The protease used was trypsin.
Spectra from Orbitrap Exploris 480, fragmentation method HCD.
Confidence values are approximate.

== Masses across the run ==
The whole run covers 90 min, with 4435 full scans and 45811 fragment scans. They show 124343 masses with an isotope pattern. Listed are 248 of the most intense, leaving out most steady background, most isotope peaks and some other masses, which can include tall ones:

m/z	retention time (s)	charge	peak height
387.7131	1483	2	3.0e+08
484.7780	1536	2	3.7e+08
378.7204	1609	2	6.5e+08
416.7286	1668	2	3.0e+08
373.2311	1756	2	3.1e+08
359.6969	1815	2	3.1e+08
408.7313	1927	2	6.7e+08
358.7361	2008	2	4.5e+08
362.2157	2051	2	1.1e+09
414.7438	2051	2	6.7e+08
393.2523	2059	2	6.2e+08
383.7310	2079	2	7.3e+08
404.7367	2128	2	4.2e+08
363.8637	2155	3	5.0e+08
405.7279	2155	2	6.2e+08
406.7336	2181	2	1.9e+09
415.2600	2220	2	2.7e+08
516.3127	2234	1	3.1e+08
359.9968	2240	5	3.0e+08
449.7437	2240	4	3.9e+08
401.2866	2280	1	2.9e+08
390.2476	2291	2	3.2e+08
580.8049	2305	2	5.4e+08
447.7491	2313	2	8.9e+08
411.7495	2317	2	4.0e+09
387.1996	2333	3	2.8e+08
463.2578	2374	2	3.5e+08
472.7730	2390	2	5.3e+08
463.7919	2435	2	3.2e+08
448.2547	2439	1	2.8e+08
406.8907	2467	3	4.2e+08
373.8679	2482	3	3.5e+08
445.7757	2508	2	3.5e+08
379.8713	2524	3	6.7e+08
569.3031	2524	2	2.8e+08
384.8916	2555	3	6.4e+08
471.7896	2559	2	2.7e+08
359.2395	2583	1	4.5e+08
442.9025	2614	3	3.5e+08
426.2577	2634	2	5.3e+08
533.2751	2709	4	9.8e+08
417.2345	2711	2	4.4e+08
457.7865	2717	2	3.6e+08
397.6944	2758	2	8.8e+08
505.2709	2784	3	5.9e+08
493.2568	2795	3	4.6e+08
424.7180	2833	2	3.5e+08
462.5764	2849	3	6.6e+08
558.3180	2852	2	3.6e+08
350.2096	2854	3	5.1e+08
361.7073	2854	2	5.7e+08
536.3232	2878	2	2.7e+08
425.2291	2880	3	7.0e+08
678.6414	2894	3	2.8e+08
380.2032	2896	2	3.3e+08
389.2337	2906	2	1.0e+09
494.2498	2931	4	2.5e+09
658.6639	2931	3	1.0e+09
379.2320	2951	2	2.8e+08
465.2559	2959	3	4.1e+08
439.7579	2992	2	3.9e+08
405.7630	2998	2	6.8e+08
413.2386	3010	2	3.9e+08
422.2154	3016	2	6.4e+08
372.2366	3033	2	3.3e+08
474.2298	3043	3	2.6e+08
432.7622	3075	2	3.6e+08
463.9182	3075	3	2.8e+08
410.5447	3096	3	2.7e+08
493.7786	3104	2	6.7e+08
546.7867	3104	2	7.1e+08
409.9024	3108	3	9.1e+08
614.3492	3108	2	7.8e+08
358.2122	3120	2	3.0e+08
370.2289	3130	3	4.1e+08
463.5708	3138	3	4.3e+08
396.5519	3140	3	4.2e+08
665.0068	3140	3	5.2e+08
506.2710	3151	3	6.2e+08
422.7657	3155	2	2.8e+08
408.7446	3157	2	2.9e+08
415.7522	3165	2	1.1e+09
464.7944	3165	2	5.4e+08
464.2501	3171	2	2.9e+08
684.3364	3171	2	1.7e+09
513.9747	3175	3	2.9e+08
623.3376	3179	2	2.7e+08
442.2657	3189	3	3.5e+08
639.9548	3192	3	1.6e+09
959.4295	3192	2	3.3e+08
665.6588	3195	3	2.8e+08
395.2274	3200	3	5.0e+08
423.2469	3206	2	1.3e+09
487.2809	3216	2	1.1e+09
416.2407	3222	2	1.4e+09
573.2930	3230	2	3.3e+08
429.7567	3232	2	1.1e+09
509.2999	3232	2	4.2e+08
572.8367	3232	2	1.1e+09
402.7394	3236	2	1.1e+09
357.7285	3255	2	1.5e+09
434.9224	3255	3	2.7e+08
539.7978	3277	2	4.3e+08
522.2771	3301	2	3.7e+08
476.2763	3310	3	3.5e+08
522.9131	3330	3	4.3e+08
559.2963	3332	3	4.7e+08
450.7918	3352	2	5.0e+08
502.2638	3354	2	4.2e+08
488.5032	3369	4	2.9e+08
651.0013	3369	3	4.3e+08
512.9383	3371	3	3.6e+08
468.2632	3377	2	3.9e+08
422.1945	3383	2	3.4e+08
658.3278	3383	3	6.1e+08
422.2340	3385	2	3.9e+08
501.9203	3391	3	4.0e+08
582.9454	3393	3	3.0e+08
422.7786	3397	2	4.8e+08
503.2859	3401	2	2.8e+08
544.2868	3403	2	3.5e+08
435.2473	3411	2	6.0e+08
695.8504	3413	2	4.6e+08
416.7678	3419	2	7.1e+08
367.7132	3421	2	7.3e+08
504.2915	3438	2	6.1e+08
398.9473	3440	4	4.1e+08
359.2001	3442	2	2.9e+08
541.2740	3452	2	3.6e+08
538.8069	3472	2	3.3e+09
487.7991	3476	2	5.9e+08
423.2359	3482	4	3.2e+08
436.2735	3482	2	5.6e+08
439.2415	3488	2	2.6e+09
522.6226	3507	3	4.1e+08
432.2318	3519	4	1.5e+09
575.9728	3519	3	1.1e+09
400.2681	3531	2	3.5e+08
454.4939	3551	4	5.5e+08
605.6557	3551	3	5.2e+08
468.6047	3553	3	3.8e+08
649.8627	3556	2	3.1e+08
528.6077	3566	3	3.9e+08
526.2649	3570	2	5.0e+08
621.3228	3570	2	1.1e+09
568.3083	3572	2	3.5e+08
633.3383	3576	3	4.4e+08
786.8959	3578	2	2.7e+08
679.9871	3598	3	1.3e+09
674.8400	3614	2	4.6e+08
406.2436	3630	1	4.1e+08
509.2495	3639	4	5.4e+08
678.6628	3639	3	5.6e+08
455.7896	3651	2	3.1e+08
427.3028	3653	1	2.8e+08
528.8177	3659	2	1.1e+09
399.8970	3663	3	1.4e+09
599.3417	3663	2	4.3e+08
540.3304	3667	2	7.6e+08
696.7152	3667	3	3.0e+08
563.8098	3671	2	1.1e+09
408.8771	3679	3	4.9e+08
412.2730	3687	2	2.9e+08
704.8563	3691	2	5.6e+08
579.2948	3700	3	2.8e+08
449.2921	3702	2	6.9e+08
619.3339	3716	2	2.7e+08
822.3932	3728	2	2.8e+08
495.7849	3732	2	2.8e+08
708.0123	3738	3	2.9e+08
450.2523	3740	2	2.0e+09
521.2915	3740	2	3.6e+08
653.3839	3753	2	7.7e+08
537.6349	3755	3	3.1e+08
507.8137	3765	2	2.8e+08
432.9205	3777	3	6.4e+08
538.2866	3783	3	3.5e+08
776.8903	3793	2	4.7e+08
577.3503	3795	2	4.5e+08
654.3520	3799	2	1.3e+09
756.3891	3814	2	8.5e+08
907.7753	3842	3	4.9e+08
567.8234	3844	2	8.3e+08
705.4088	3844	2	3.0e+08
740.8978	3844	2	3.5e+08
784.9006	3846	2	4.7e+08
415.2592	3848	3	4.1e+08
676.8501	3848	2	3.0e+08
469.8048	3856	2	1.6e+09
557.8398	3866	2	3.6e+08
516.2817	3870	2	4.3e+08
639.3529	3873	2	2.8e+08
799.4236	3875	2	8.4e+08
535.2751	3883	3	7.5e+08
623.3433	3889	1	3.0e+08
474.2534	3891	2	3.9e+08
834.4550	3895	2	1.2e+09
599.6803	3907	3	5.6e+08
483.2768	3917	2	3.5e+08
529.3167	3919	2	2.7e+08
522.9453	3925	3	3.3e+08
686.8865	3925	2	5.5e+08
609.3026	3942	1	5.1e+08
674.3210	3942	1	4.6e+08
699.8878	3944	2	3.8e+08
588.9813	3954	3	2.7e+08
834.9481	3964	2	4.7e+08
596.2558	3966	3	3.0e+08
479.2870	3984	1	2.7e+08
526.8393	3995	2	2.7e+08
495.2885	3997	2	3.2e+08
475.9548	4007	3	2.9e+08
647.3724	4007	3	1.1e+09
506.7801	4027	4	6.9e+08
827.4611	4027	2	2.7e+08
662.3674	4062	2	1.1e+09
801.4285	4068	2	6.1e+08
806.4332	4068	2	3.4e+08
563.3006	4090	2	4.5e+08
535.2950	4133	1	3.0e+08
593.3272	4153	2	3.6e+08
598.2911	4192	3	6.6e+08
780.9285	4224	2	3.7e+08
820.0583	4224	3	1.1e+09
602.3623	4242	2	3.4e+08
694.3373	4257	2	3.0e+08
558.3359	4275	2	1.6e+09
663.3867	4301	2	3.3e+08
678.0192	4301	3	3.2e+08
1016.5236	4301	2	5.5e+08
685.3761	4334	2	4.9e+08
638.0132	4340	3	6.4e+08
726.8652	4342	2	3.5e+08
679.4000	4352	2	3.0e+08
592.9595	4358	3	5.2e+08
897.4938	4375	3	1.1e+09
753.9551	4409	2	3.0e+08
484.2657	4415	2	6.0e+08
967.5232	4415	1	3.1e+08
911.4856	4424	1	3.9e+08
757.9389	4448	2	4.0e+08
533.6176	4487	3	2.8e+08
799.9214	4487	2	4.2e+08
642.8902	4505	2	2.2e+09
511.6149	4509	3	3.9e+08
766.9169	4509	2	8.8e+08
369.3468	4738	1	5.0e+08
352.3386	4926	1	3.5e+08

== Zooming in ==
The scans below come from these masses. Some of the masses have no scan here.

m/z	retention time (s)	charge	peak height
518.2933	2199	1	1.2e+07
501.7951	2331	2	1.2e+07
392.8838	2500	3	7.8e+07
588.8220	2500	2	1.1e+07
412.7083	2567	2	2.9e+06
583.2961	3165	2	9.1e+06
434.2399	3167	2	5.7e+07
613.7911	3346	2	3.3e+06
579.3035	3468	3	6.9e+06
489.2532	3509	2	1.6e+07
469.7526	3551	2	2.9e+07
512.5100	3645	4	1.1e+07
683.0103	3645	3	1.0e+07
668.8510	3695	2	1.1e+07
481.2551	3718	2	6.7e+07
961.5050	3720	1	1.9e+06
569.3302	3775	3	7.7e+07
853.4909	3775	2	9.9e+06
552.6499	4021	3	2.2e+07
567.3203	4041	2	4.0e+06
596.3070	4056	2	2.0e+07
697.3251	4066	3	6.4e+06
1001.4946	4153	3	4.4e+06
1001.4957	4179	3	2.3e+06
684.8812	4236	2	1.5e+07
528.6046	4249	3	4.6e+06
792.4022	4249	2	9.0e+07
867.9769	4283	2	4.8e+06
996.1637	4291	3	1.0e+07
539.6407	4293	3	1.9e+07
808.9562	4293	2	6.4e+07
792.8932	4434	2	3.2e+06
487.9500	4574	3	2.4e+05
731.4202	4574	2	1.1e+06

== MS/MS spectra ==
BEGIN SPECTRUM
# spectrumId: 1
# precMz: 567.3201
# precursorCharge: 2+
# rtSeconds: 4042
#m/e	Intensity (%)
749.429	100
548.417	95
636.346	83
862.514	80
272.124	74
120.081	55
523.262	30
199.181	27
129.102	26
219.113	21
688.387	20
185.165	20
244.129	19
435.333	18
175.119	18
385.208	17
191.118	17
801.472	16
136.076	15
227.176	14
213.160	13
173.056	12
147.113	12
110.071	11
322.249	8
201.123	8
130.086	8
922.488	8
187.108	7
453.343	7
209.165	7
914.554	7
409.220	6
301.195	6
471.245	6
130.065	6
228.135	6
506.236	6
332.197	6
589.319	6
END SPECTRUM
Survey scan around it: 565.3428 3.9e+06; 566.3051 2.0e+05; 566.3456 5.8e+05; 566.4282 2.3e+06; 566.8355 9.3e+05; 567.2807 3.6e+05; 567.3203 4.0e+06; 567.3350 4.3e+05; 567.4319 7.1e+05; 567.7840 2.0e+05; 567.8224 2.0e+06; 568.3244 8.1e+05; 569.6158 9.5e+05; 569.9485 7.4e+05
Best match: DGVIILNFSR
Estimated confidence: very strong, 99%
Alternatives: none close
Ions assigned: imm F 120.081, b2 173.056, y1 175.119, int. VI-CO 185.165, int. II-CO 199.181, int. VI 213.160, int. II 227.176, int. LN 228.135, a3 244.129, b3 272.124, b4 385.208, y3 409.220, y4-NH3 506.236, y4 523.262, y5 636.346, y6 749.429, y7 862.514

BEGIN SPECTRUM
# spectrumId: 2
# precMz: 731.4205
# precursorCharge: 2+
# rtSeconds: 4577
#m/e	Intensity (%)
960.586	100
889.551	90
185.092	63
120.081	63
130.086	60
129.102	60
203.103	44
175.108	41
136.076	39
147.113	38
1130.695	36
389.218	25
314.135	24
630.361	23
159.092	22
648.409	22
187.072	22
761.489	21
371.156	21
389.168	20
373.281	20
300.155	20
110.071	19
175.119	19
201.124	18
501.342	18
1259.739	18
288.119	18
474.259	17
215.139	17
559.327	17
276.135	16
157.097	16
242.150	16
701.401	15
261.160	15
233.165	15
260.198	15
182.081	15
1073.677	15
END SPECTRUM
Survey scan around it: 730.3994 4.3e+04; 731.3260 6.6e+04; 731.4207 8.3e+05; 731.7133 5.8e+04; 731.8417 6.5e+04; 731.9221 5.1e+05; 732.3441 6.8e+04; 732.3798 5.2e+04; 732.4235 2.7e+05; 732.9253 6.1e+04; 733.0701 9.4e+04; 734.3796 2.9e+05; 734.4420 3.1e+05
Best match: TTEGLAGALFQLIK
Estimated confidence: very strong, 99%
Alternatives: none close
Ions assigned: imm F 120.081, y1-H2O 129.102, y1-NH3 130.086, y1 147.113, a2 175.108, b2-H2O 185.092, int. EG 187.072, b2 203.103, int. LF-CO 233.165, int. QL 242.150, y2 260.198, int. LF 261.160, int. FQ 276.135, int. TEG 288.119, int. EGL 300.155, b3-H2O 314.135, b4-H2O 371.156, y3 373.281, b4 389.168, int. LFQ 389.218, y4 501.342, y5 648.409, y6 761.489, y8 889.551, y9 960.586, y10 1073.677, y11 1130.695, y12 1259.739

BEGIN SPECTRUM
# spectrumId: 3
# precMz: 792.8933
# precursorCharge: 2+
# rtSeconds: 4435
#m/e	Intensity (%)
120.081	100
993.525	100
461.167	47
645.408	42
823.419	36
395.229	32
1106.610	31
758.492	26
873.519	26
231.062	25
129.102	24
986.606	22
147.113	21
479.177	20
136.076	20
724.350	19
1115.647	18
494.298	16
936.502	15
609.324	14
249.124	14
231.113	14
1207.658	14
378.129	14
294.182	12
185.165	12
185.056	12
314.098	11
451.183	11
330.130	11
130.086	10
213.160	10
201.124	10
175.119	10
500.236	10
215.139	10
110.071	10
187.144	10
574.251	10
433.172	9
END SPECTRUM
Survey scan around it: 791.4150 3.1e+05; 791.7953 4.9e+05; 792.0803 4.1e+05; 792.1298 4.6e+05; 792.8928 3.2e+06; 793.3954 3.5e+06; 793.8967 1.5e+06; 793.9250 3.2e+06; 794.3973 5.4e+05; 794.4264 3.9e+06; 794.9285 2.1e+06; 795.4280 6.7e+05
Best match: N[Deamidated]DFTIGIVDDVTFK
Estimated confidence: very strong, 98%
Alternatives: none close
Ions assigned: imm F 120.081, y1-H2O 129.102, y1-NH3 130.086, y1 147.113, int. IV-CO 185.165, int. TI-CO 187.144, int. VT 201.124, int. IV 213.160, int. TI 215.139, b2 231.062, int. FT-H2O 231.113, int. FT 249.124, y2 294.182, int. VDD 330.130, b3 378.129, y3 395.229, a4 451.183, b4-H2O 461.167, b4 479.177, y4 494.298, b5-H2O 574.251, y5 609.324, y6 724.350, y7 823.419, y8 936.502, y9 993.525, y10 1106.610, y11 1207.658

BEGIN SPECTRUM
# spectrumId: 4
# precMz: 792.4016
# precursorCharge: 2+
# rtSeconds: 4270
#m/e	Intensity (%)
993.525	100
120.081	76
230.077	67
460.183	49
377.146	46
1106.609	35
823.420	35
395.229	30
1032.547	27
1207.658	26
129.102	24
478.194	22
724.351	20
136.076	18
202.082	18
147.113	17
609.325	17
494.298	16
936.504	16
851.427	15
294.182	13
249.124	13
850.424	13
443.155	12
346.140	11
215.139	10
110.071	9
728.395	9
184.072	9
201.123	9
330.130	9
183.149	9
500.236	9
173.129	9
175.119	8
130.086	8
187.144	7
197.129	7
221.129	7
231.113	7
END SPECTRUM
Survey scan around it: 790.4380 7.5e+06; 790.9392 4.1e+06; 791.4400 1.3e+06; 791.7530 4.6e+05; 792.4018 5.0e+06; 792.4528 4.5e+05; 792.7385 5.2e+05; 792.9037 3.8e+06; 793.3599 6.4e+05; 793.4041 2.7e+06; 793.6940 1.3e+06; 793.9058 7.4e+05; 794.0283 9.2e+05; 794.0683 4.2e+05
Compared with scan 3, this peptide measures about 0.98 Da lighter. Shared peaks include scan 3's y4, y5, y6, y7, y8, y9, y10 and y11. Shifted by that mass: scan 3's b2 to 230.077, b3 to 377.146, b4 to 478.194.
Best match: NDFTIGIVDDVTFK
Estimated confidence: very strong, 99%
Alternatives: none close
Ions assigned: imm F 120.081, y1-H2O 129.102, y1-NH3 130.086, y1 147.113, int. VT-CO 173.129, int. TI-CO 187.144, int. TI-H2O 197.129, int. VT 201.123, a2 202.082, int. TI 215.139, int. FT-CO 221.129, b2 230.077, int. FT-H2O 231.113, int. FT 249.124, y2 294.182, int. VDD 330.130, b3 377.146, y3 395.229, b4-H2O 460.183, b4 478.194, y4 494.298, y5 609.325, y6 724.351, y7 823.420, y8 936.504, y9 993.525, y10 1106.609, y11 1207.658

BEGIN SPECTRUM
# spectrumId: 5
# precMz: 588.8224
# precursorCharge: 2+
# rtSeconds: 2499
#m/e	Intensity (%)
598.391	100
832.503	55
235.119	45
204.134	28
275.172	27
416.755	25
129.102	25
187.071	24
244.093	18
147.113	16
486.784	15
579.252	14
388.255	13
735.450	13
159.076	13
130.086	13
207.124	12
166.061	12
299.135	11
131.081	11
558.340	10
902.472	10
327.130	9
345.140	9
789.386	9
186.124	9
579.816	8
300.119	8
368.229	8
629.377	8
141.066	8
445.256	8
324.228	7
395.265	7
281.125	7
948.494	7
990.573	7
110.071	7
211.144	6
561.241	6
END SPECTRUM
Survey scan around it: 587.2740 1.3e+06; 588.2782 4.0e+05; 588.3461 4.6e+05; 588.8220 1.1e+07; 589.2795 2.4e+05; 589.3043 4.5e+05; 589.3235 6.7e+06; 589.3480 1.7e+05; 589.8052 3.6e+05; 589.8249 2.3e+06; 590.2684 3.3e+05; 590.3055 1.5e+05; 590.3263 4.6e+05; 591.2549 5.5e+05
Best match: ADGTPHPIIAGK
Estimated confidence: very strong, 99%
Alternatives: none close
Ions assigned: imm H 110.071, y1-H2O 129.102, y1-NH3 130.086, y1 147.113, a2 159.076, y2-H2O 186.124, b2 187.071, y2 204.134, int. PH-CO 207.124, int. PI 211.144, int. PH 235.119, b3 244.093, y3 275.172, b6-H2O²⁺ 281.125, int. PII 324.228, b4-H2O 327.130, b4 345.140, y7²⁺ 368.229, y4 388.255, int. PIIA 395.265, y8²⁺ 416.755, int. PHPI 445.256, y10-H2O²⁺ 486.784, int. PHPII 558.340, b6-H2O 561.241, b6 579.252, parent-H2O²⁺ 579.816, y6 598.391, int. PHPIIA 629.377, y7 735.450, b8 789.386, y8 832.503, b9 902.472, y10 990.573

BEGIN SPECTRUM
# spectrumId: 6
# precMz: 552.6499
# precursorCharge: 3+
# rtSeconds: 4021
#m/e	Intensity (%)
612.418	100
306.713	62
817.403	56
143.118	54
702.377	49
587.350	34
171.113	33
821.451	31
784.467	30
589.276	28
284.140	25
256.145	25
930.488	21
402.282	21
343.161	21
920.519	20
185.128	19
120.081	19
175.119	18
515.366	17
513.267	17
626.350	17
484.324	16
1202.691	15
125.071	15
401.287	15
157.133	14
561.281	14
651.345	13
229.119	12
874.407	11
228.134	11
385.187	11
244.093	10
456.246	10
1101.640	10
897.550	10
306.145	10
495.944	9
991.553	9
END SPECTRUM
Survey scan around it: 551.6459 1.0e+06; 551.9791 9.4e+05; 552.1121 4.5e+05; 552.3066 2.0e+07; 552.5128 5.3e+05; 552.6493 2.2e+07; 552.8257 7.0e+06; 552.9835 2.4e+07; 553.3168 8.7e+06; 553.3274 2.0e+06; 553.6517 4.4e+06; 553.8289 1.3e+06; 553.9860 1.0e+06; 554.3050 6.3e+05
Best match: VAPWTGFLGDPIVRK
Estimated confidence: very strong, 99%
Alternatives: none close
Ions assigned: imm F 120.081, a2 143.118, b2 171.113, int. TGF 306.145, y5²⁺ 306.713, int. PWT 385.187, y3 402.282, y13³⁺ 495.944, y4 515.366, int. PWTGF 589.276, y5 612.418, y7 784.467, y8 897.550, y10 1101.640, y11 1202.691
Likely also present: IAVGIDFTLR, charge 2, m/z 552.83; its peaks: y1 175.119, b2 185.128, y5 651.345, y7 821.451, y8 920.519, y9 991.553

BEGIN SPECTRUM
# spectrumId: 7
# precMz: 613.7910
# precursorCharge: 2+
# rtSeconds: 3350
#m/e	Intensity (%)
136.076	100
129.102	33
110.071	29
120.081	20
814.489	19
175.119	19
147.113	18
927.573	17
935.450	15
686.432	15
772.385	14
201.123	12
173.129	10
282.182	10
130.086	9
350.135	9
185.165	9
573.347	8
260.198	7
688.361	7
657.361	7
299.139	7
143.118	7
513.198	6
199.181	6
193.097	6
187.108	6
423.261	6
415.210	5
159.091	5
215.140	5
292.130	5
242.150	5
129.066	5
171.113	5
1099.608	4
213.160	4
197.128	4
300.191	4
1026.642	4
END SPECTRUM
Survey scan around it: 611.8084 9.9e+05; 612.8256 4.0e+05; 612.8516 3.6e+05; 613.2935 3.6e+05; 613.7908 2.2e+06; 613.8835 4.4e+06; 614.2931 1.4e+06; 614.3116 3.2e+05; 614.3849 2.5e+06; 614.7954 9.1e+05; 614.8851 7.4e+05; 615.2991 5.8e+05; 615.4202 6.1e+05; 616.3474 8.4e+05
Best match: AGYYDAYYLK
Estimated confidence: very strong, 99%
Alternatives: none close
Ions assigned: b2 129.066, y1-H2O 129.102, y1-NH3 130.086, imm Y 136.076, y1 147.113, y2 260.198, b3 292.130, int. YDA 350.135, y3 423.261, int. YYDA 513.198, y5 657.361, y6 772.385, y7 935.450

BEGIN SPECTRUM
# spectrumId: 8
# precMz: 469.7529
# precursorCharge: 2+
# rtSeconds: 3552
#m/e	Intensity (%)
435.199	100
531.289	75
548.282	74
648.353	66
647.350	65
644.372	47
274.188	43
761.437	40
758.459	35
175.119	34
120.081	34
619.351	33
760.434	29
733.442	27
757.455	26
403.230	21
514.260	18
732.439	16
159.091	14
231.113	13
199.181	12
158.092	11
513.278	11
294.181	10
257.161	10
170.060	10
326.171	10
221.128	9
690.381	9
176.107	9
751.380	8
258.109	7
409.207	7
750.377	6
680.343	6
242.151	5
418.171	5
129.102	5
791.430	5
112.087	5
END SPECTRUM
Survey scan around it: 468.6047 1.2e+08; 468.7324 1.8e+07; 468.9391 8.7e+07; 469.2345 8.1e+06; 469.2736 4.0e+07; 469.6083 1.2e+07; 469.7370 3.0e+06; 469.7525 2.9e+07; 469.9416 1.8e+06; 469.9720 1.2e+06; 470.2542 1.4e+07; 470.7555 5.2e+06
Best match: FTAPIDFK
Estimated confidence: strong, 90%
Alternatives: none close
Ions assigned: imm F 120.081, y1-H2O 129.102, a2 221.128, b2-H2O 231.113, y2 294.181, y3 409.207, y5 619.351, y6 690.381, y7 791.430

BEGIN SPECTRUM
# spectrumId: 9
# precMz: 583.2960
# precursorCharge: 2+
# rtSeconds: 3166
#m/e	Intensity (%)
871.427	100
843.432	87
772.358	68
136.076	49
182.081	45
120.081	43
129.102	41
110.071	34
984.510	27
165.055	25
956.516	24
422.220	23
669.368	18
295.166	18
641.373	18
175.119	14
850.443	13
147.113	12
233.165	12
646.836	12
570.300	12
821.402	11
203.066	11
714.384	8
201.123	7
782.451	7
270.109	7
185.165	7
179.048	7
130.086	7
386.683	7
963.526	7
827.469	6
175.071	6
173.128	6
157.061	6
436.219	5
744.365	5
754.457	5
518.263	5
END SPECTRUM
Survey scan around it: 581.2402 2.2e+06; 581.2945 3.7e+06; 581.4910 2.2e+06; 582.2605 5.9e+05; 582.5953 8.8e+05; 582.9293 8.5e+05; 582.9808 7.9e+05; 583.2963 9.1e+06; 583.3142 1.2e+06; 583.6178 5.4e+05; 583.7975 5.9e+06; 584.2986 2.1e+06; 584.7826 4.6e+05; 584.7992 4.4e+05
Best match: SDIGRENVLY
Estimated confidence: very strong, 99%
Alternatives: none close
Ions assigned: imm Y 136.076, a2 175.071, y1 182.081, b2 203.066, y2 295.166, b7²⁺ 386.683, b8²⁺ 436.219, a7 744.365, b7 772.358, a8 843.432, y7 850.443, b8 871.427, a9 956.516, y8 963.526, b9 984.510

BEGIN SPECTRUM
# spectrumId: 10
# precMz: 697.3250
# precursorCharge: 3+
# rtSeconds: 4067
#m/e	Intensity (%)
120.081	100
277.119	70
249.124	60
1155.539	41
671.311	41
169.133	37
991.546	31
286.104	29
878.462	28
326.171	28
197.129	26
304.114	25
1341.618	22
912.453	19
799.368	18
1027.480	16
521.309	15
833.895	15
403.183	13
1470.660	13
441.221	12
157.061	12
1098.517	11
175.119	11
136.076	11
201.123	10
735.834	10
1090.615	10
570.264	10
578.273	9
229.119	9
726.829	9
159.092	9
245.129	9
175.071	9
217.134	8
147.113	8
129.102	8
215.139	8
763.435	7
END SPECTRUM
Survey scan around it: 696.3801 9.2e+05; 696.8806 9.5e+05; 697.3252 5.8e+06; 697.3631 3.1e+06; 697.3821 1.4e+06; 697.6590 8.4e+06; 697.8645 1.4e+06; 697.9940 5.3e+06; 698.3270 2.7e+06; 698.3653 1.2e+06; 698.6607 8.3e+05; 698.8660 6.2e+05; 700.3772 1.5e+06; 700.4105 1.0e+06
Best match: FEFPVEWGADLQTEHER
Estimated confidence: very strong, 99%
Alternatives: none close
Ions assigned: imm F 120.081, imm W 159.092, int. PV-CO 169.133, y1 175.119, int. PV 197.129, int. VE-CO 201.123, int. FP-CO 217.134, int. VE 229.119, int. FP 245.129, a2 249.124, b2 277.119, int. PVE 326.171, y3 441.221, y4 570.264, y10²⁺ 578.273, y5 671.311, y12-H2O²⁺ 726.829, y12²⁺ 735.834, y6 799.368, y14²⁺ 833.895, y7 912.453, y8 1027.480, y9 1098.517, y10 1155.539, y11 1341.618, y12 1470.660

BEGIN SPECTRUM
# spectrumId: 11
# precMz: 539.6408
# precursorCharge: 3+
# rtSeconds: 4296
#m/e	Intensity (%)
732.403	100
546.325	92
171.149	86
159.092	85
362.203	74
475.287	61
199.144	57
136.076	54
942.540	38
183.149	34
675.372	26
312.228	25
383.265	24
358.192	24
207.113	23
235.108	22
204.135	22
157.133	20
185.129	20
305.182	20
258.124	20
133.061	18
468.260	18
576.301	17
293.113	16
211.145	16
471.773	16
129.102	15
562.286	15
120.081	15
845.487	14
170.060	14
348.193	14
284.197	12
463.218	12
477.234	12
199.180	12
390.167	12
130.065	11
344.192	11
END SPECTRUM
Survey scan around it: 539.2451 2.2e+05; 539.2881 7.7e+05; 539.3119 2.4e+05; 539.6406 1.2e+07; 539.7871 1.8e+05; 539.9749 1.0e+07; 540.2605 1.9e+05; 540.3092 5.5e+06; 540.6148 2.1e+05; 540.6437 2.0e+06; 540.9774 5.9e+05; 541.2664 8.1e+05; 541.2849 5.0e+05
Best match: VVIAYEPIWAIGTGK
Estimated confidence: very strong, 99%
Alternatives: none close
Ions assigned: y1-H2O 129.102, imm Y 136.076, int. IA-CO 157.133, imm W 159.092, a2 171.149, int. PI-CO 183.149, int. IA 185.129, b2 199.144, y2 204.135, int. AY-CO 207.113, int. PI 211.145, int. AY 235.108, int. WA 258.124, int. VIA 284.197, int. YE 293.113, y3 305.182, b3 312.228, y4-H2O 344.192, int. IAY 348.193, y7-NH3²⁺ 358.192, y4 362.203, b4 383.265, int. YEP 390.167, int. PIWA 468.260, y9²⁺ 471.773, y5 475.287, int. IAYE 477.234, b5 546.325, b6 675.372, y7 732.403, y8 845.487, y9 942.540

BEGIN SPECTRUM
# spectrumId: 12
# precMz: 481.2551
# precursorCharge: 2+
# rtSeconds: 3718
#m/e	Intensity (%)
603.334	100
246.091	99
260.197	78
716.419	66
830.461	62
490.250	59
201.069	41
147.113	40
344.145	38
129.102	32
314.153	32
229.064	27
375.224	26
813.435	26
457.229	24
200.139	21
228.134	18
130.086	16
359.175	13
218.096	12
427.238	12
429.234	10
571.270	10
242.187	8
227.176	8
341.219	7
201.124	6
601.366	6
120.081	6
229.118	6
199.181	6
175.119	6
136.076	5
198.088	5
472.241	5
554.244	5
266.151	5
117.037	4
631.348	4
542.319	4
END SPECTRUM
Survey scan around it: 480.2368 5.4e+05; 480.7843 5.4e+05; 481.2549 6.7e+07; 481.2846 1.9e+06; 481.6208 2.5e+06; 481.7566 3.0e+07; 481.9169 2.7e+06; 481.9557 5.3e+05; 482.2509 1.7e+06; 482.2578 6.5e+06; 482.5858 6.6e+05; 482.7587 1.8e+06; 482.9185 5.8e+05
Best match: MNILDDLK
Estimated confidence: very strong, 99%
Alternatives: none close
Ions assigned: y1-H2O 129.102, y1-NH3 130.086, y1 147.113, int. IL-CO 199.181, int. NI-CO 200.139, int. LD-CO 201.124, a2 218.096, int. IL 227.176, int. NI 228.134, b2-NH3 229.064, int. LD 229.118, y2-H2O 242.187, b2 246.091, y2 260.197, int. NIL 341.219, int. LDD 344.145, b3 359.175, y3 375.224, int. ILDD 457.229, y4-H2O 472.241, y4 490.250, y5 603.334, y6 716.419, y7-NH3 813.435, y7 830.461

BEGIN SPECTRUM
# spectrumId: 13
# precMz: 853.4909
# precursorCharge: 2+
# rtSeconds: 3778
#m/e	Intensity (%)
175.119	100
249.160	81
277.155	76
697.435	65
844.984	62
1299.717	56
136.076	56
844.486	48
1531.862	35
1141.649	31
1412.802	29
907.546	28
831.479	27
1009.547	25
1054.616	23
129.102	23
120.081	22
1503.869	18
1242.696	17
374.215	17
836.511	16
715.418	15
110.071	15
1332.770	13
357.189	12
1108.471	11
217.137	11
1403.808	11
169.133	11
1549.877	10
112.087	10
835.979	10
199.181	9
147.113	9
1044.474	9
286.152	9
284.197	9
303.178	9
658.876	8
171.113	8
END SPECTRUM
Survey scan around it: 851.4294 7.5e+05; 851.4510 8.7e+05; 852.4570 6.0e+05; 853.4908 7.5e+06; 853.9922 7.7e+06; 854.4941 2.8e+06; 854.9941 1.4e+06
Best match: YLLGTSFARPLIAQR
Estimated confidence: strong, 90%
Alternatives: none close
Ions assigned: imm R-NH3 112.087, imm F 120.081, imm Y 136.076, int. LG 171.113, y1 175.119, a2 249.160, b2 277.155, int. LLG 284.197, y2-NH3 286.152, y2 303.178, y3-NH3 357.189, y3 374.215, y12²⁺ 658.876, y6 697.435, y13²⁺ 715.418, y7-NH3 836.511, parent-H2O²⁺ 844.486, parent-NH3²⁺ 844.984, y8-NH3 907.546, b9 1009.547, y9-NH3 1054.616, y10-NH3 1141.649, y11-NH3 1242.696, y12-NH3 1299.717, b12 1332.770, b13 1403.808, y13-NH3 1412.802, a14 1503.869, b14 1531.862

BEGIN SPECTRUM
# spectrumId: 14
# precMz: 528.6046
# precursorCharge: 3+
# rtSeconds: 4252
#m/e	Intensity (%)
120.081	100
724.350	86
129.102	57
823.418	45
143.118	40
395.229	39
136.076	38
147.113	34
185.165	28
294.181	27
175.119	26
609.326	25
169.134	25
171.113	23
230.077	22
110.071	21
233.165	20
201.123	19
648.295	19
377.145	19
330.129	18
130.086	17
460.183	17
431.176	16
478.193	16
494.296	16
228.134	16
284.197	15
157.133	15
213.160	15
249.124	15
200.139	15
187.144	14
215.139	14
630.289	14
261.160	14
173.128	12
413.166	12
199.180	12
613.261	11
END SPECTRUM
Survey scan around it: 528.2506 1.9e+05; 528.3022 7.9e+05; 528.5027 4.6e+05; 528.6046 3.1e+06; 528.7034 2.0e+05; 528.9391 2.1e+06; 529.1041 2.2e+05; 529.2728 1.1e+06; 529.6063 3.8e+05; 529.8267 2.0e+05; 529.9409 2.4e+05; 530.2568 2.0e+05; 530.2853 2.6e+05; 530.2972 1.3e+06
Same neutral mass as scan 4, in a different charge state and at about the same time. Recurring here: that scan's b4, y1, y2, y3, y4, y5, y6 and y7.
Best match: NDFTIGIVDDVTFK
Estimated confidence: very strong, 99%
Alternatives: none close
Ions assigned: imm F 120.081, y1-H2O 129.102, y1-NH3 130.086, int. IG-CO 143.118, y1 147.113, int. IG 171.113, int. VT-CO 173.128, int. IV-CO 185.165, int. TI-CO 187.144, int. VT 201.123, int. IV 213.160, int. TI 215.139, b2 230.077, int. FT 249.124, int. IGI 284.197, y2 294.181, int. VDD 330.129, b3 377.145, y3 395.229, int. DDVT 431.176, b4-H2O 460.183, b4 478.193, y4 494.296, y5 609.326, b6-H2O 630.289, b6 648.295, y6 724.350, y7 823.418

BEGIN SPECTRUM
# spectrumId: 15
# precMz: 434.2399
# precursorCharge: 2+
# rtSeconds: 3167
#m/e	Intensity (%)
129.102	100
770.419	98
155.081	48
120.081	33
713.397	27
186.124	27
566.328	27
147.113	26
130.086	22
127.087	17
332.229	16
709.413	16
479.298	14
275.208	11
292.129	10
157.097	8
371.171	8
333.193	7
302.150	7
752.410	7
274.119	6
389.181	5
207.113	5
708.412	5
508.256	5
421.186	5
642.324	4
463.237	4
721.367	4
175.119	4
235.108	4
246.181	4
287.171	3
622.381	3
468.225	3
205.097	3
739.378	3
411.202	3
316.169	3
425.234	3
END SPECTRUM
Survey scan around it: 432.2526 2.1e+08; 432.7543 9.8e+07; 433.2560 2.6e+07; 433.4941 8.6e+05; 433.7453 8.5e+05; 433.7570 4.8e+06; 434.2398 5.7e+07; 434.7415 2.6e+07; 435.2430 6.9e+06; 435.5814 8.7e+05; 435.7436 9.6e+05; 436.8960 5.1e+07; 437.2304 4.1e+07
Best match: PGFSFGKK
Estimated confidence: very strong, 99%
Alternatives: none close
Ions assigned: imm F 120.081, a2 127.087, y1-H2O 129.102, y1-NH3 130.086, y1 147.113, b2 155.081, int. GK 186.124, int. GF 205.097, int. FS-CO 207.113, int. FS 235.108, int. GFS-H2O 274.119, y2 275.208, int. GFS 292.129, b3 302.150, y3 332.229, int. FGK 333.193, b4-H2O 371.171, b4 389.181, parent-H2O²⁺ 425.234, y4 479.298, y5 566.328, y6 713.397, b7 721.367, y7-H2O 752.410, y7 770.419

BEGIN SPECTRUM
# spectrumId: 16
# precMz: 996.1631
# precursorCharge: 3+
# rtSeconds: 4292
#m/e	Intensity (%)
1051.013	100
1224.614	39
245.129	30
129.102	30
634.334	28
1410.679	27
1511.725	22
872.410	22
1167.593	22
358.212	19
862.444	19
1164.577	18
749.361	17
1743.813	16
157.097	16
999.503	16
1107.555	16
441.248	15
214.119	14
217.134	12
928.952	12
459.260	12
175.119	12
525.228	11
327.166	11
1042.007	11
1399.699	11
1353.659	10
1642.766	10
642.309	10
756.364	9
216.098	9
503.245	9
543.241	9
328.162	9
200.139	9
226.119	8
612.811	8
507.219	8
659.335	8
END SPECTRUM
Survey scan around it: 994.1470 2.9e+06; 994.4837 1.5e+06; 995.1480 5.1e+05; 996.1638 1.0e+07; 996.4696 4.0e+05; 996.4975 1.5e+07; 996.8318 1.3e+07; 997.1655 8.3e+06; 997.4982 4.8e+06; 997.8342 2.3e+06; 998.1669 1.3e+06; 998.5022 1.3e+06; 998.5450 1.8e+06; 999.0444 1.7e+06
Best match: GVSTTNVNLPFITMTGEGPAHLDMNITR
Estimated confidence: very strong, 99%
Alternatives: none close
Ions assigned: a2 129.102, b2 157.097, y1 175.119, int. NV 214.119, int. TN 216.098, int. PF-CO 217.134, b3-H2O 226.119, int. PF 245.129, b4-H2O 327.166, int. NVN 328.162, int. LPF 358.212, int. NVNL 441.248, int. PFIT 459.260, b6-NH3 543.241, y11²⁺ 612.811, y5 634.334, b7-NH3 642.309, b7 659.335, y6 749.361, y14²⁺ 756.364, y7 862.444, y16²⁺ 872.410, y17²⁺ 928.952, y8 999.503, y19-H2O²⁺ 1042.007, y19²⁺ 1051.013, y20²⁺ 1107.555, y21²⁺ 1164.577, y10 1167.593, y11 1224.614, y12 1353.659, y13 1410.679, y14 1511.725, y15 1642.766, y16 1743.813

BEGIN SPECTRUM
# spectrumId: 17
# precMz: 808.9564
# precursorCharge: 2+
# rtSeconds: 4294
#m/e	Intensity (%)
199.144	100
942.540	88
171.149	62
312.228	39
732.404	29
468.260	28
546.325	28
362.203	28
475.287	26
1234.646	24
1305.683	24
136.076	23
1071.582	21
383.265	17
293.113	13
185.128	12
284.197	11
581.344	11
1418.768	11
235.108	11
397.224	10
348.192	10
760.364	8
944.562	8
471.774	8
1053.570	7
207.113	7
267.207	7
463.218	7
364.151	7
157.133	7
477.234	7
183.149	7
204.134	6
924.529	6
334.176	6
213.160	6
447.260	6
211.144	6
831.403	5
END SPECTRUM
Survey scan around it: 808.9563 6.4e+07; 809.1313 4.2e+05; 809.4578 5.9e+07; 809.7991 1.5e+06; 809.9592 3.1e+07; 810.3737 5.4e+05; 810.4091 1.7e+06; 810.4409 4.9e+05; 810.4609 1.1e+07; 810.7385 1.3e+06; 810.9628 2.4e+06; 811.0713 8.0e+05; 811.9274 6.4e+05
Same neutral mass as scan 11, at another charge and at about the same time. Recurring here: scan 11's b4, b5, y2, y4, y5, y7, y9 and y9²⁺.
Best match: VVIAYEPIWAIGTGK
Estimated confidence: very strong, 99%
Alternatives: none close
Ions assigned: imm Y 136.076, int. IA-CO 157.133, a2 171.149, int. PI-CO 183.149, int. IA 185.128, b2 199.144, y2 204.134, int. AY-CO 207.113, int. PI 211.144, int. VI 213.160, int. AY 235.108, int. VIA 284.197, int. YE 293.113, b3 312.228, int. IAY 348.192, y4 362.203, int. AYE 364.151, b4 383.265, int. PIW 397.224, int. VIAY 447.260, int. PIWA 468.260, y9²⁺ 471.774, y5 475.287, int. IAYE 477.234, b5 546.325, int. PIWAI 581.344, y7 732.404, y9-H2O 924.529, y9 942.540, b9-H2O 1053.570, b9 1071.582, y11 1234.646, y12 1305.683, y13 1418.768

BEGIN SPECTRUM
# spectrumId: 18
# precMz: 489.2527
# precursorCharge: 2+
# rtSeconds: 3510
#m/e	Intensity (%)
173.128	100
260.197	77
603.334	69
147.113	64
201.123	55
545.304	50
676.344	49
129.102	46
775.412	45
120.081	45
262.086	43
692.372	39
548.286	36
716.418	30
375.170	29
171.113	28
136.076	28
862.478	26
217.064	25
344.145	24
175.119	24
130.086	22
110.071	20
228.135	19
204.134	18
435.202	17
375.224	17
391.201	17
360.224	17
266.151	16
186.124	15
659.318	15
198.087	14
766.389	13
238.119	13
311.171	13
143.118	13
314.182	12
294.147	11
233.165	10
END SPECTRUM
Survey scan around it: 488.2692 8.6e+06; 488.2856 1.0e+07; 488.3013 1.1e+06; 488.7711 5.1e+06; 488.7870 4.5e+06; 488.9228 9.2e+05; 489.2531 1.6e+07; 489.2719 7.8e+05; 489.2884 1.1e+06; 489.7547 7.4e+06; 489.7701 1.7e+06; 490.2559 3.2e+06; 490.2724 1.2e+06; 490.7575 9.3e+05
Relative to scan 12, the neutral mass is about 16.00 Da heavier. Shared peaks include that scan's y1, y2, y3, y5 and y6. Shifted by that mass: that scan's b2 to 262.086, b3 to 375.170.
Best match: M[Oxidation]NILDDLK
Estimated confidence: very strong, 99%
Alternatives: none close
Ions assigned: y1-H2O 129.102, y1-NH3 130.086, y1 147.113, b2-CH4SO 198.087, y2 260.197, b2 262.086, b3-CH4SO 311.171, int. LDD 344.145, b3 375.170, y3 375.224, y5 603.334, y6 716.418

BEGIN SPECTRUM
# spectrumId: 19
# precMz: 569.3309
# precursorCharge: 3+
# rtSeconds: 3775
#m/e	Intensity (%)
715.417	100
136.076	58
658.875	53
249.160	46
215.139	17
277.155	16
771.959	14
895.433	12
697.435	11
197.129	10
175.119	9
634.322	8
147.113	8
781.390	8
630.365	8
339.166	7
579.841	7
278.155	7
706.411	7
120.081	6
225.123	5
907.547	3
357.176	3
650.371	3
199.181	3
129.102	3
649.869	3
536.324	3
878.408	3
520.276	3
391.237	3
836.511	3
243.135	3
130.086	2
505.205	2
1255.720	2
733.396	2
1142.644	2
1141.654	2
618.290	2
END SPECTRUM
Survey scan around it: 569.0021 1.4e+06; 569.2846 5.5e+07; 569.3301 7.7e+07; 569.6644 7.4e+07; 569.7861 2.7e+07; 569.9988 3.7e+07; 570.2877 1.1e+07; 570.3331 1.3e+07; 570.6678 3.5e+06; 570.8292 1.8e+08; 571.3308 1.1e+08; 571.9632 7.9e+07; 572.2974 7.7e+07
Same neutral mass as scan 13, in a different charge state and at about the same time. Recurring here: scan 13's b2, y1, y6, y12²⁺ and y13²⁺.
Best match: YLLGTSFARPLIAQR
Estimated confidence: very strong, 99%
Alternatives: none close
Ions assigned: imm F 120.081, imm Y 136.076, y1 175.119, a2 249.160, b2 277.155, y9²⁺ 536.324, y10²⁺ 579.841, y11²⁺ 630.365, y12-H2O²⁺ 649.869, y12-H2O²⁺ iso1 650.371, y12²⁺ 658.875, y6 697.435, y13-H2O²⁺ 706.411, y13²⁺ 715.417, y14²⁺ 771.959, y7-NH3 836.511, y8-NH3 907.547, y10-NH3 1141.654

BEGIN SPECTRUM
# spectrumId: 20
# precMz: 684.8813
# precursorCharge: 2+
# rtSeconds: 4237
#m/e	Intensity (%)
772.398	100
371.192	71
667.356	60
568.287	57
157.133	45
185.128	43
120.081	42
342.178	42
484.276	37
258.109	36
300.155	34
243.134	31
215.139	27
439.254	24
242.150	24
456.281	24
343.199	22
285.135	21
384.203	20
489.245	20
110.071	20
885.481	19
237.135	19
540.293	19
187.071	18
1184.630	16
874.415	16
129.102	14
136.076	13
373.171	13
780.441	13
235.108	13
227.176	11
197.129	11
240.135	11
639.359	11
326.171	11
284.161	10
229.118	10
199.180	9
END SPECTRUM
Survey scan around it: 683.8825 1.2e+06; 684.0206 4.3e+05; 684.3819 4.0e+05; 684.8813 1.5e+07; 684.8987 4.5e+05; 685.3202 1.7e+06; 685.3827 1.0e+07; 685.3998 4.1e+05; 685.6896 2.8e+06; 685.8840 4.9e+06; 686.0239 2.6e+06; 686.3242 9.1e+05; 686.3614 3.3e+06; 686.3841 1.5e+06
Best match: IAGELLPSVFHVS
Estimated confidence: very strong, 99%
Alternatives: none close
Ions assigned: imm H 110.071, imm F 120.081, a2 157.133, b2 185.128, int. GE 187.071, int. LL-CO 199.180, int. EL-CO 215.139, int. LL 227.176, int. HV 237.135, b3 242.150, int. EL 243.134, int. AGE 258.109, int. PSV 284.161, int. FH 285.135, int. GEL 300.155, y3 342.178, a4 343.199, b4 371.192, int. VFH 384.203, a5 456.281, b5 484.276, y4 489.245, int. PSVFH 568.287, int. PSVFHV 667.356, y7 772.398, y8 885.481, y11 1184.630

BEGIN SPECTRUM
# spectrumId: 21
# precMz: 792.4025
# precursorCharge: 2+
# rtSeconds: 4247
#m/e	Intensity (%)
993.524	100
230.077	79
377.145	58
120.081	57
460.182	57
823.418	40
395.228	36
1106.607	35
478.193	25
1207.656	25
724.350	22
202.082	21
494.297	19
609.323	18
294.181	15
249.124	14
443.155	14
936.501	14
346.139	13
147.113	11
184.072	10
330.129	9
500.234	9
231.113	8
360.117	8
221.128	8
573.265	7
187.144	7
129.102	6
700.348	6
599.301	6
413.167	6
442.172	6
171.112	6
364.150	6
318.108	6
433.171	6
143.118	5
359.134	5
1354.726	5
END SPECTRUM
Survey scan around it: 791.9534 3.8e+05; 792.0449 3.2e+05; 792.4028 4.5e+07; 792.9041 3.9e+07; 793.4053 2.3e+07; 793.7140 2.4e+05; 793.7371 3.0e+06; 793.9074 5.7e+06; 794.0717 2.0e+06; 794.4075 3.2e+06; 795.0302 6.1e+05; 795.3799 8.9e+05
The same neutral mass as scan 14, in a different charge state and at about the same time. The peaks in common include scan 14's b4, y1, y2, y3, y4, y5, y6 and y7.
Best match: NDFTIGIVDDVTFK
Estimated confidence: very strong, 99%
Alternatives: none close
Ions assigned: imm F 120.081, y1-H2O 129.102, int. IG-CO 143.118, y1 147.113, int. IG 171.112, a2 202.082, int. FT-CO 221.128, b2 230.077, int. FT-H2O 231.113, int. FT 249.124, y2 294.181, int. VDD 330.129, int. DFT-H2O 346.139, b3-H2O 359.134, b3-NH3 360.117, int. DFT 364.150, b3 377.145, y3 395.228, b4-H2O 460.182, b4 478.193, y4 494.297, b5-H2O 573.265, y5 609.323, y6 724.350, y7 823.418, y8 936.501, y9 993.524, y10 1106.607, y11 1207.656, y12 1354.726

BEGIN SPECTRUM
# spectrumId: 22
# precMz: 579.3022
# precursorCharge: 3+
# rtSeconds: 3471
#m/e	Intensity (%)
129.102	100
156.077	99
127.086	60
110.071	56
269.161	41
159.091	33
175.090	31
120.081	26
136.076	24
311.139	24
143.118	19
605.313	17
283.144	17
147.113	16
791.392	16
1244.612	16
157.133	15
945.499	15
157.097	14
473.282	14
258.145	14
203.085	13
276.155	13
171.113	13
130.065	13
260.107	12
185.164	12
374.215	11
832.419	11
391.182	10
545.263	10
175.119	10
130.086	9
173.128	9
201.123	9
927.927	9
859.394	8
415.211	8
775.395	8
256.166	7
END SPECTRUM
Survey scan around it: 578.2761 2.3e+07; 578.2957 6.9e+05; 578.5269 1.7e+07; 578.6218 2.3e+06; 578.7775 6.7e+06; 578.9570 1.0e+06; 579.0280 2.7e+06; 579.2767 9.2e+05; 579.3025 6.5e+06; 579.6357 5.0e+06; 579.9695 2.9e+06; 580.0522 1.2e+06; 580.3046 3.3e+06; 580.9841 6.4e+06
Best match: ISYKPEGGIWTIDEK
Estimated confidence: very strong, 99%
Alternatives: none close
Ions assigned: y1-H2O 129.102, y1-NH3 130.086, imm Y 136.076, y1 147.113, imm W 159.091, a2 173.128, b2 201.123, y2-H2O 258.145, y2 276.155, y3 391.182, y5 605.313, b7 775.395, y6 791.392, b8 832.419, b9 945.499, y11 1244.612

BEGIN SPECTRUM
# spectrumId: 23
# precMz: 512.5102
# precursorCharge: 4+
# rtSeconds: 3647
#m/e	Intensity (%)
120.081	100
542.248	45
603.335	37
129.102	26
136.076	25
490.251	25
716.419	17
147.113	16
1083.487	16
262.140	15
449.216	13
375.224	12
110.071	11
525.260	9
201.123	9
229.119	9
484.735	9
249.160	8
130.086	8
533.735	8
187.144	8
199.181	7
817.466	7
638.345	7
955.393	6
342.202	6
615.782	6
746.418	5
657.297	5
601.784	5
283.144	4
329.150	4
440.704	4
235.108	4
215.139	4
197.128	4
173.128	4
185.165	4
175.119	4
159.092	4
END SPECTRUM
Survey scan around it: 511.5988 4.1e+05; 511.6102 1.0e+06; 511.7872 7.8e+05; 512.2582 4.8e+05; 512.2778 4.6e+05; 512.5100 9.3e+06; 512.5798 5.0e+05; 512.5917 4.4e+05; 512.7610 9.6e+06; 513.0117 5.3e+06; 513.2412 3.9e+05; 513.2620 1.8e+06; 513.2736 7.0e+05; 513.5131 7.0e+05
Best match: KGAMHIGSDADFTIIDLDK
Estimated confidence: very strong, 99%
Alternatives: none close
Ions assigned: imm H 110.071, b3-H2O²⁺ 120.081, y1-H2O 129.102, y1-NH3 130.086, y1 147.113, int. TI-CO 187.144, int. TI-H2O 197.128, int. ID-CO 201.123, int. TI 215.139, int. ID 229.119, y2 262.140, int. IID 342.202, y3 375.224, b9-NH3²⁺ 440.704, b9²⁺ 449.216, b10²⁺ 484.735, y4 490.251, b5 525.260, b11-NH3²⁺ 533.735, b11²⁺ 542.248, y5 603.335, b12²⁺ 615.782, b6 638.345, b13-H2O²⁺ 657.297, y6 716.419, y7 817.466, b11 1083.487

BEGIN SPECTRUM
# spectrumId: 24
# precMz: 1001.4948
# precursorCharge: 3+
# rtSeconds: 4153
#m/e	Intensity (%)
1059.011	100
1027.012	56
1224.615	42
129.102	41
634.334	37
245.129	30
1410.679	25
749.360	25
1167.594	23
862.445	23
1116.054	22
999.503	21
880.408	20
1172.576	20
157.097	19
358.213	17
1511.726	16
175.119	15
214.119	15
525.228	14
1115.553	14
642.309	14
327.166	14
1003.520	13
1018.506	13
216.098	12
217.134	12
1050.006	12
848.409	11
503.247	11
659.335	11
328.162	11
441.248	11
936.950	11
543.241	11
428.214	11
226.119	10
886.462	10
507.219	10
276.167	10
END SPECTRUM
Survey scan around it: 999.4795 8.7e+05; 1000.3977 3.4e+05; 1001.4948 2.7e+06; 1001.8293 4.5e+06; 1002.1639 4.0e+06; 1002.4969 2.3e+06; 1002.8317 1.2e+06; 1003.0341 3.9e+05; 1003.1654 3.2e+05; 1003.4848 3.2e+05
Compared with scan 16, the neutral mass is about 16.00 Da heavier. The peaks in common include scan 16's y5, y6, y7, y8, y10, y11, y13 and y14. Shifted by that mass, divided by the ion's charge: scan 16's y16²⁺ to 880.408, y17²⁺ to 936.950, y19²⁺ to 1059.011, y20²⁺ to 1115.553, y21²⁺ to 1172.576.
Best match: GVSTTNVNLPFITM[Oxidation]TGEGPAHLDMNITR
Estimated confidence: very strong, 99%
Alternatives: none close
Ions assigned: a2 129.102, b2 157.097, y1 175.119, int. NV 214.119, int. TN 216.098, int. PF-CO 217.134, b3-H2O 226.119, int. PF 245.129, y2 276.167, b4-H2O 327.166, int. NVN 328.162, int. LPF 358.213, b5-H2O 428.214, int. NVNL 441.248, b6-NH3 543.241, y5 634.334, b7-NH3 642.309, b7 659.335, y6 749.360, y16-CH4SO²⁺ 848.409, y7 862.445, y16²⁺ 880.408, b9 886.462, y17²⁺ 936.950, y8 999.503, y19-CH4SO²⁺ 1027.012, y19-H2O²⁺ 1050.006, y19²⁺ 1059.011, y20²⁺ 1115.553, y20²⁺ iso1 1116.054, y10 1167.594, y21²⁺ 1172.576, y11 1224.615, y13 1410.679, y14 1511.726

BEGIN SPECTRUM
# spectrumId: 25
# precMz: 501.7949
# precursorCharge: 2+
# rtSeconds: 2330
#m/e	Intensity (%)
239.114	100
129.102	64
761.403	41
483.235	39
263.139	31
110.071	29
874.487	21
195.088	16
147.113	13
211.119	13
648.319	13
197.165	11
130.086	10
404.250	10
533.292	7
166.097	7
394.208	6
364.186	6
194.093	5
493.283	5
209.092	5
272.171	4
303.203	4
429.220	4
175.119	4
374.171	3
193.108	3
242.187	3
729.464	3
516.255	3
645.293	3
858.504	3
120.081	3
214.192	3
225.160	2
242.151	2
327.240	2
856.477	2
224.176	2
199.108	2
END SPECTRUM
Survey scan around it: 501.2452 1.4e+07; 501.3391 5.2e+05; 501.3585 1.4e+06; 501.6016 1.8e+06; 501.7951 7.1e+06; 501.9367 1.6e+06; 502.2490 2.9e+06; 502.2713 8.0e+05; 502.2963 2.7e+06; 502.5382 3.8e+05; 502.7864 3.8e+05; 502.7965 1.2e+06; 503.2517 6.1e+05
Best match: KIIDETGVK
Estimated confidence: very strong, 99%
Alternatives: none close
Ions assigned: y1-H2O 129.102, y1-NH3 130.086, y1 147.113, a2 214.192, b2-H2O 224.176, b2-NH3 225.160, b2 242.187, y3 303.203, y4 404.250, parent-NH3²⁺ 493.283, y5 533.292, y6 648.319, y7 761.403, b8 856.477, y8 874.487

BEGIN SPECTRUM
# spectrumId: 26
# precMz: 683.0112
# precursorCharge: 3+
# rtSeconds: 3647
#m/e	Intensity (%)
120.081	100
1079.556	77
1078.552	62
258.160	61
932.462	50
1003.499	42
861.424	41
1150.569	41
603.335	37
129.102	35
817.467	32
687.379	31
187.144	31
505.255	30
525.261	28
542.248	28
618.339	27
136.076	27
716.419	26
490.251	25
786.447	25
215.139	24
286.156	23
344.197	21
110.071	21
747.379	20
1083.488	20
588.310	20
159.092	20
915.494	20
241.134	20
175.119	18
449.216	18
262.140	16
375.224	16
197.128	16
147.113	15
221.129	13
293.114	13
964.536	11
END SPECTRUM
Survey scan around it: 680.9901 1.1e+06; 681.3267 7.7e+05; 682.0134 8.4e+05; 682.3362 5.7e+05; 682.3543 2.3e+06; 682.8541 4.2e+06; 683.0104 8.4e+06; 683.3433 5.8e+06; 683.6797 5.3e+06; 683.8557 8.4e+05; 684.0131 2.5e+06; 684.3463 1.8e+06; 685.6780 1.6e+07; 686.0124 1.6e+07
The same neutral mass as scan 23, in a different charge state and at about the same time. Shared peaks include scan 23's b11²⁺, y1, y2, y3, y4, y5, y6 and y7.
Best match: KGAMHIGSDADFTIIDLDK
Estimated confidence: very strong, 99%
Alternatives: none close
Ions assigned: imm H 110.071, b3-H2O²⁺ 120.081, y1-H2O 129.102, y1 147.113, y2 262.140, y3 375.224, b9²⁺ 449.216, y4 490.251, b5 525.261, b11²⁺ 542.248, y5 603.335, y6 716.419, y7 817.467, y8 964.536, y9 1079.556, b11 1083.488
Likely also present: WVYEVVAENVR, charge 2, m/z 682.35; its peaks: y1 175.119, b2 286.156, y5 588.310, y6 687.379, y7 786.447, y8 915.494, y9 1078.552

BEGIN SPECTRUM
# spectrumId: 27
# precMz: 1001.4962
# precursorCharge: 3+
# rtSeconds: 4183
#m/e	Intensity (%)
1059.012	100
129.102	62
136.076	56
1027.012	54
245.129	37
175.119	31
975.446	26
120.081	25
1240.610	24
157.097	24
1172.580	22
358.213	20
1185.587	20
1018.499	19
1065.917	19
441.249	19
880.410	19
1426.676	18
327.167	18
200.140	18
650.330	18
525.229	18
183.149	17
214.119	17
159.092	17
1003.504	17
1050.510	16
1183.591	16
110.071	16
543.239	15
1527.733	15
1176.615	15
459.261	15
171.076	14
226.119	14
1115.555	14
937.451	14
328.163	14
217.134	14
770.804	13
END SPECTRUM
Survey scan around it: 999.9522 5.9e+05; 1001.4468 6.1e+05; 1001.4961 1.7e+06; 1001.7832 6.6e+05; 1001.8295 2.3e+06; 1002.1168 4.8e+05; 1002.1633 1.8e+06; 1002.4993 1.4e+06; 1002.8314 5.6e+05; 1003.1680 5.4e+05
The same precursor as scan 24 and at about the same time. A modification may sit on another residue here, which would move the fragments between the two sites. The peaks in common include that scan's b2, y1, y16²⁺, y19²⁺, y20²⁺ and y21²⁺.
Best match: GVSTTNVNLPFITMTGEGPAHLDM[Oxidation]NITR
Estimated confidence: strong, 90%
Alternatives: none close
Ions assigned: imm H 110.071, imm F 120.081, a2 129.102, b2 157.097, y1 175.119, int. NV 214.119, int. PF-CO 217.134, b3-H2O 226.119, int. PF 245.129, b4-H2O 327.167, int. NVN 328.163, int. LPF 358.213, int. NVNL 441.249, int. PFIT 459.261, b6-NH3 543.239, y5 650.330, y16²⁺ 880.410, y19-CH4SO²⁺ 1027.012, y19²⁺ 1059.012, y20²⁺ 1115.555, y21²⁺ 1172.580, y11-CH4SO 1176.615, y10 1183.591, y11 1240.610, y13 1426.676, y14 1527.733

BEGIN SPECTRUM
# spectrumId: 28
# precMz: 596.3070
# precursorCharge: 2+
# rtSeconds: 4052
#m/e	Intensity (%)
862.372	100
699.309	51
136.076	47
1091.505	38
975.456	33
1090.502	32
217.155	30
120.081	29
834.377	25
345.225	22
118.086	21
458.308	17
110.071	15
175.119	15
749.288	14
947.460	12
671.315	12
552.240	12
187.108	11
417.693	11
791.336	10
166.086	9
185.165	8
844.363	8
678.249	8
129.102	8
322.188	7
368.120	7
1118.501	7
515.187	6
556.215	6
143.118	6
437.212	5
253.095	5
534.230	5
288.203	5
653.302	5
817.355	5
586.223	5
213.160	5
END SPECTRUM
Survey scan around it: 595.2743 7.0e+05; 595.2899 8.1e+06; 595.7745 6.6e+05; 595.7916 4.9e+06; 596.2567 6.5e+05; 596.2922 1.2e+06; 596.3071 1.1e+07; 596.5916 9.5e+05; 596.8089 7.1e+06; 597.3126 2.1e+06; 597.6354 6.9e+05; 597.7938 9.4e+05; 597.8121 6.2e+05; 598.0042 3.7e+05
Best match: LAHDDFYLVV
Estimated confidence: very strong, 99%
Alternatives: none close
Ions assigned: imm H 110.071, y1 118.086, imm F 120.081, imm Y 136.076, int. LV-CO 185.165, int. LV 213.160, y2 217.155, int. HD 253.095, b3 322.188, int. HDD 368.120, b4 437.212, int. HDDF 515.187, b5-H2O 534.230, b5 552.240, a6 671.315, b6 699.309, a7 834.377, b7-H2O 844.363, b7 862.372, a8 947.460, b8 975.456

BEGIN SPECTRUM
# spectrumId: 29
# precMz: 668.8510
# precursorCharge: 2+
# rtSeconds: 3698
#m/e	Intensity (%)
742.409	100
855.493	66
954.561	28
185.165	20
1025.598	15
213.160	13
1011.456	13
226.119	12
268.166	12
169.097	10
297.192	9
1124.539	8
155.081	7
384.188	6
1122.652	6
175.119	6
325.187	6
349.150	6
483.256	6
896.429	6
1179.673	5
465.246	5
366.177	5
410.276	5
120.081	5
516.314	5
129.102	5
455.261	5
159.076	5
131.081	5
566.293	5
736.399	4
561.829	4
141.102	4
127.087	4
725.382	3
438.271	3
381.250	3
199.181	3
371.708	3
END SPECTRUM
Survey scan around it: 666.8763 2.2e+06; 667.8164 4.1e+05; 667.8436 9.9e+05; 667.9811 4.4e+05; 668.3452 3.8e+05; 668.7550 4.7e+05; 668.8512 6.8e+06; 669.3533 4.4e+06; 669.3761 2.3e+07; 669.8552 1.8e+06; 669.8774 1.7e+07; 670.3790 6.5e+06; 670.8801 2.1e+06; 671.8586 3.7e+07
Best match: VLIDC[Carbamidomethyl]GLFQGSK
Estimated confidence: strong, 90%
Alternatives: none close
Ions assigned: imm F 120.081, y1-H2O 129.102, a2 185.165, b2 213.160, y5 566.293, y7 736.399, y8 896.429, y9 1011.456, y10 1124.539

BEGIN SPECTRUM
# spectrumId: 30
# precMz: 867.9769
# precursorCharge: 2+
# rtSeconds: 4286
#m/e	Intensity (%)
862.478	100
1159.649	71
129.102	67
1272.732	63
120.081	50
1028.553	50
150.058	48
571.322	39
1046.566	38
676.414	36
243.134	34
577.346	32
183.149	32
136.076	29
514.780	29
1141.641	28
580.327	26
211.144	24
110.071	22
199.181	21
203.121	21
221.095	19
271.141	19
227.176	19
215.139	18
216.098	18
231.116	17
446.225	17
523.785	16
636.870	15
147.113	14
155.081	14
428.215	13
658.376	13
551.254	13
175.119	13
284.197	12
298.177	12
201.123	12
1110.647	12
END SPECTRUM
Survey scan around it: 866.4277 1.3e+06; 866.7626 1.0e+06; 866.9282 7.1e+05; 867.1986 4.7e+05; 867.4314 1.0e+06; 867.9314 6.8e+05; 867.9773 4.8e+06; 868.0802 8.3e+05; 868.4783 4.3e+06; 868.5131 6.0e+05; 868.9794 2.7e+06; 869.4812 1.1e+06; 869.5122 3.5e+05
Best match: VVIGHAVGEPSLLIEAM
Estimated confidence: very strong, 99%
Alternatives: none close
Ions assigned: imm H 110.071, y1 150.058, int. LL-CO 199.181, int. SL 201.123, int. IE-CO 215.139, y2 221.095, int. LL 227.176, int. IE 243.134, int. PSL 298.177, b11-H2O²⁺ 514.780, b11²⁺ 523.785, b12-H2O²⁺ 571.322, b6 577.346, b12²⁺ 580.327, b13²⁺ 636.870, b7 676.414, b9 862.478, b11-H2O 1028.553, b11 1046.566, b12-H2O 1141.641, b12 1159.649, b13 1272.732

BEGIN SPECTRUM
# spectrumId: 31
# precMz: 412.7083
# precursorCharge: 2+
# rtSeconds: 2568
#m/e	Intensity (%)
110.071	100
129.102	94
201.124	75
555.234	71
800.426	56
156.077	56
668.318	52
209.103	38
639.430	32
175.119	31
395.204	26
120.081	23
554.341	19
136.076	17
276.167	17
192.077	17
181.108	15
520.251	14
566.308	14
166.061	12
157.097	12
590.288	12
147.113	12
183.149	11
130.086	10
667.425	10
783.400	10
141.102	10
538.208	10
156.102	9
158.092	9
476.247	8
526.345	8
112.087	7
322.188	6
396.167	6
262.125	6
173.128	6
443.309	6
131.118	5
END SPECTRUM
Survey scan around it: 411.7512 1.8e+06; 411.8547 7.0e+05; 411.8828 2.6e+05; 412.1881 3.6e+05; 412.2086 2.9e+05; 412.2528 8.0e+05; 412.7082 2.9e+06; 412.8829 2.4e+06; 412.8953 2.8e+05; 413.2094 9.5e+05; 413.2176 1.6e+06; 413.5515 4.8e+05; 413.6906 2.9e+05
Best match: GVIC[Carbamidomethyl]GYR
Estimated confidence: moderate, 80%
Alternatives: none close
Ions assigned: imm R-NH3 112.087, a2 129.102, imm Y 136.076, b2 157.097, y1-NH3 158.092, y1 175.119, y3 395.204, y4-NH3 538.208, y4 555.234, y5 668.318

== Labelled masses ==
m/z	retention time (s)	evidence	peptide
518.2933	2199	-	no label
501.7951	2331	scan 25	KIIDETGVK
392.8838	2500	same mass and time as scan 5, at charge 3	ADGTPHPIIAGK
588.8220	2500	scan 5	ADGTPHPIIAGK
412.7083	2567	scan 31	GVIC[Carbamidomethyl]GYR (uncertain)
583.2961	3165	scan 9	SDIGRENVLY
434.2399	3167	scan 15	PGFSFGKK
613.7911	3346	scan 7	AGYYDAYYLK
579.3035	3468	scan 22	ISYKPEGGIWTIDEK
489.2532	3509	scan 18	M[Oxidation]NILDDLK
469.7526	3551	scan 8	FTAPIDFK
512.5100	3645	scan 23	KGAMHIGSDADFTIIDLDK
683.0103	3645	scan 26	KGAMHIGSDADFTIIDLDK
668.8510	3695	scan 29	VLIDC[Carbamidomethyl]GLFQGSK
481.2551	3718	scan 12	MNILDDLK
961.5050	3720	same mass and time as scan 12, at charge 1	MNILDDLK
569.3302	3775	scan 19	YLLGTSFARPLIAQR
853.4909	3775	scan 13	YLLGTSFARPLIAQR
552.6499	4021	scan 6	VAPWTGFLGDPIVRK
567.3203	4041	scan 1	DGVIILNFSR
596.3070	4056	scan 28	LAHDDFYLVV
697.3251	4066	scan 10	FEFPVEWGADLQTEHER
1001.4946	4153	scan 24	GVSTTNVNLPFITM[Oxidation]TGEGPAHLDMNITR
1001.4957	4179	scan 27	GVSTTNVNLPFITMTGEGPAHLDM[Oxidation]NITR
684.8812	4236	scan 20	IAGELLPSVFHVS
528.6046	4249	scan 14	NDFTIGIVDDVTFK
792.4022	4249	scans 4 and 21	NDFTIGIVDDVTFK
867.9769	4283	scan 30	VVIGHAVGEPSLLIEAM
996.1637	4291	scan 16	GVSTTNVNLPFITMTGEGPAHLDMNITR
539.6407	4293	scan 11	VVIAYEPIWAIGTGK
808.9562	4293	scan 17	VVIAYEPIWAIGTGK
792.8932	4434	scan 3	N[Deamidated]DFTIGIVDDVTFK
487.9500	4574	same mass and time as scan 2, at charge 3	TTEGLAGALFQLIK
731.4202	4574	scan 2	TTEGLAGALFQLIK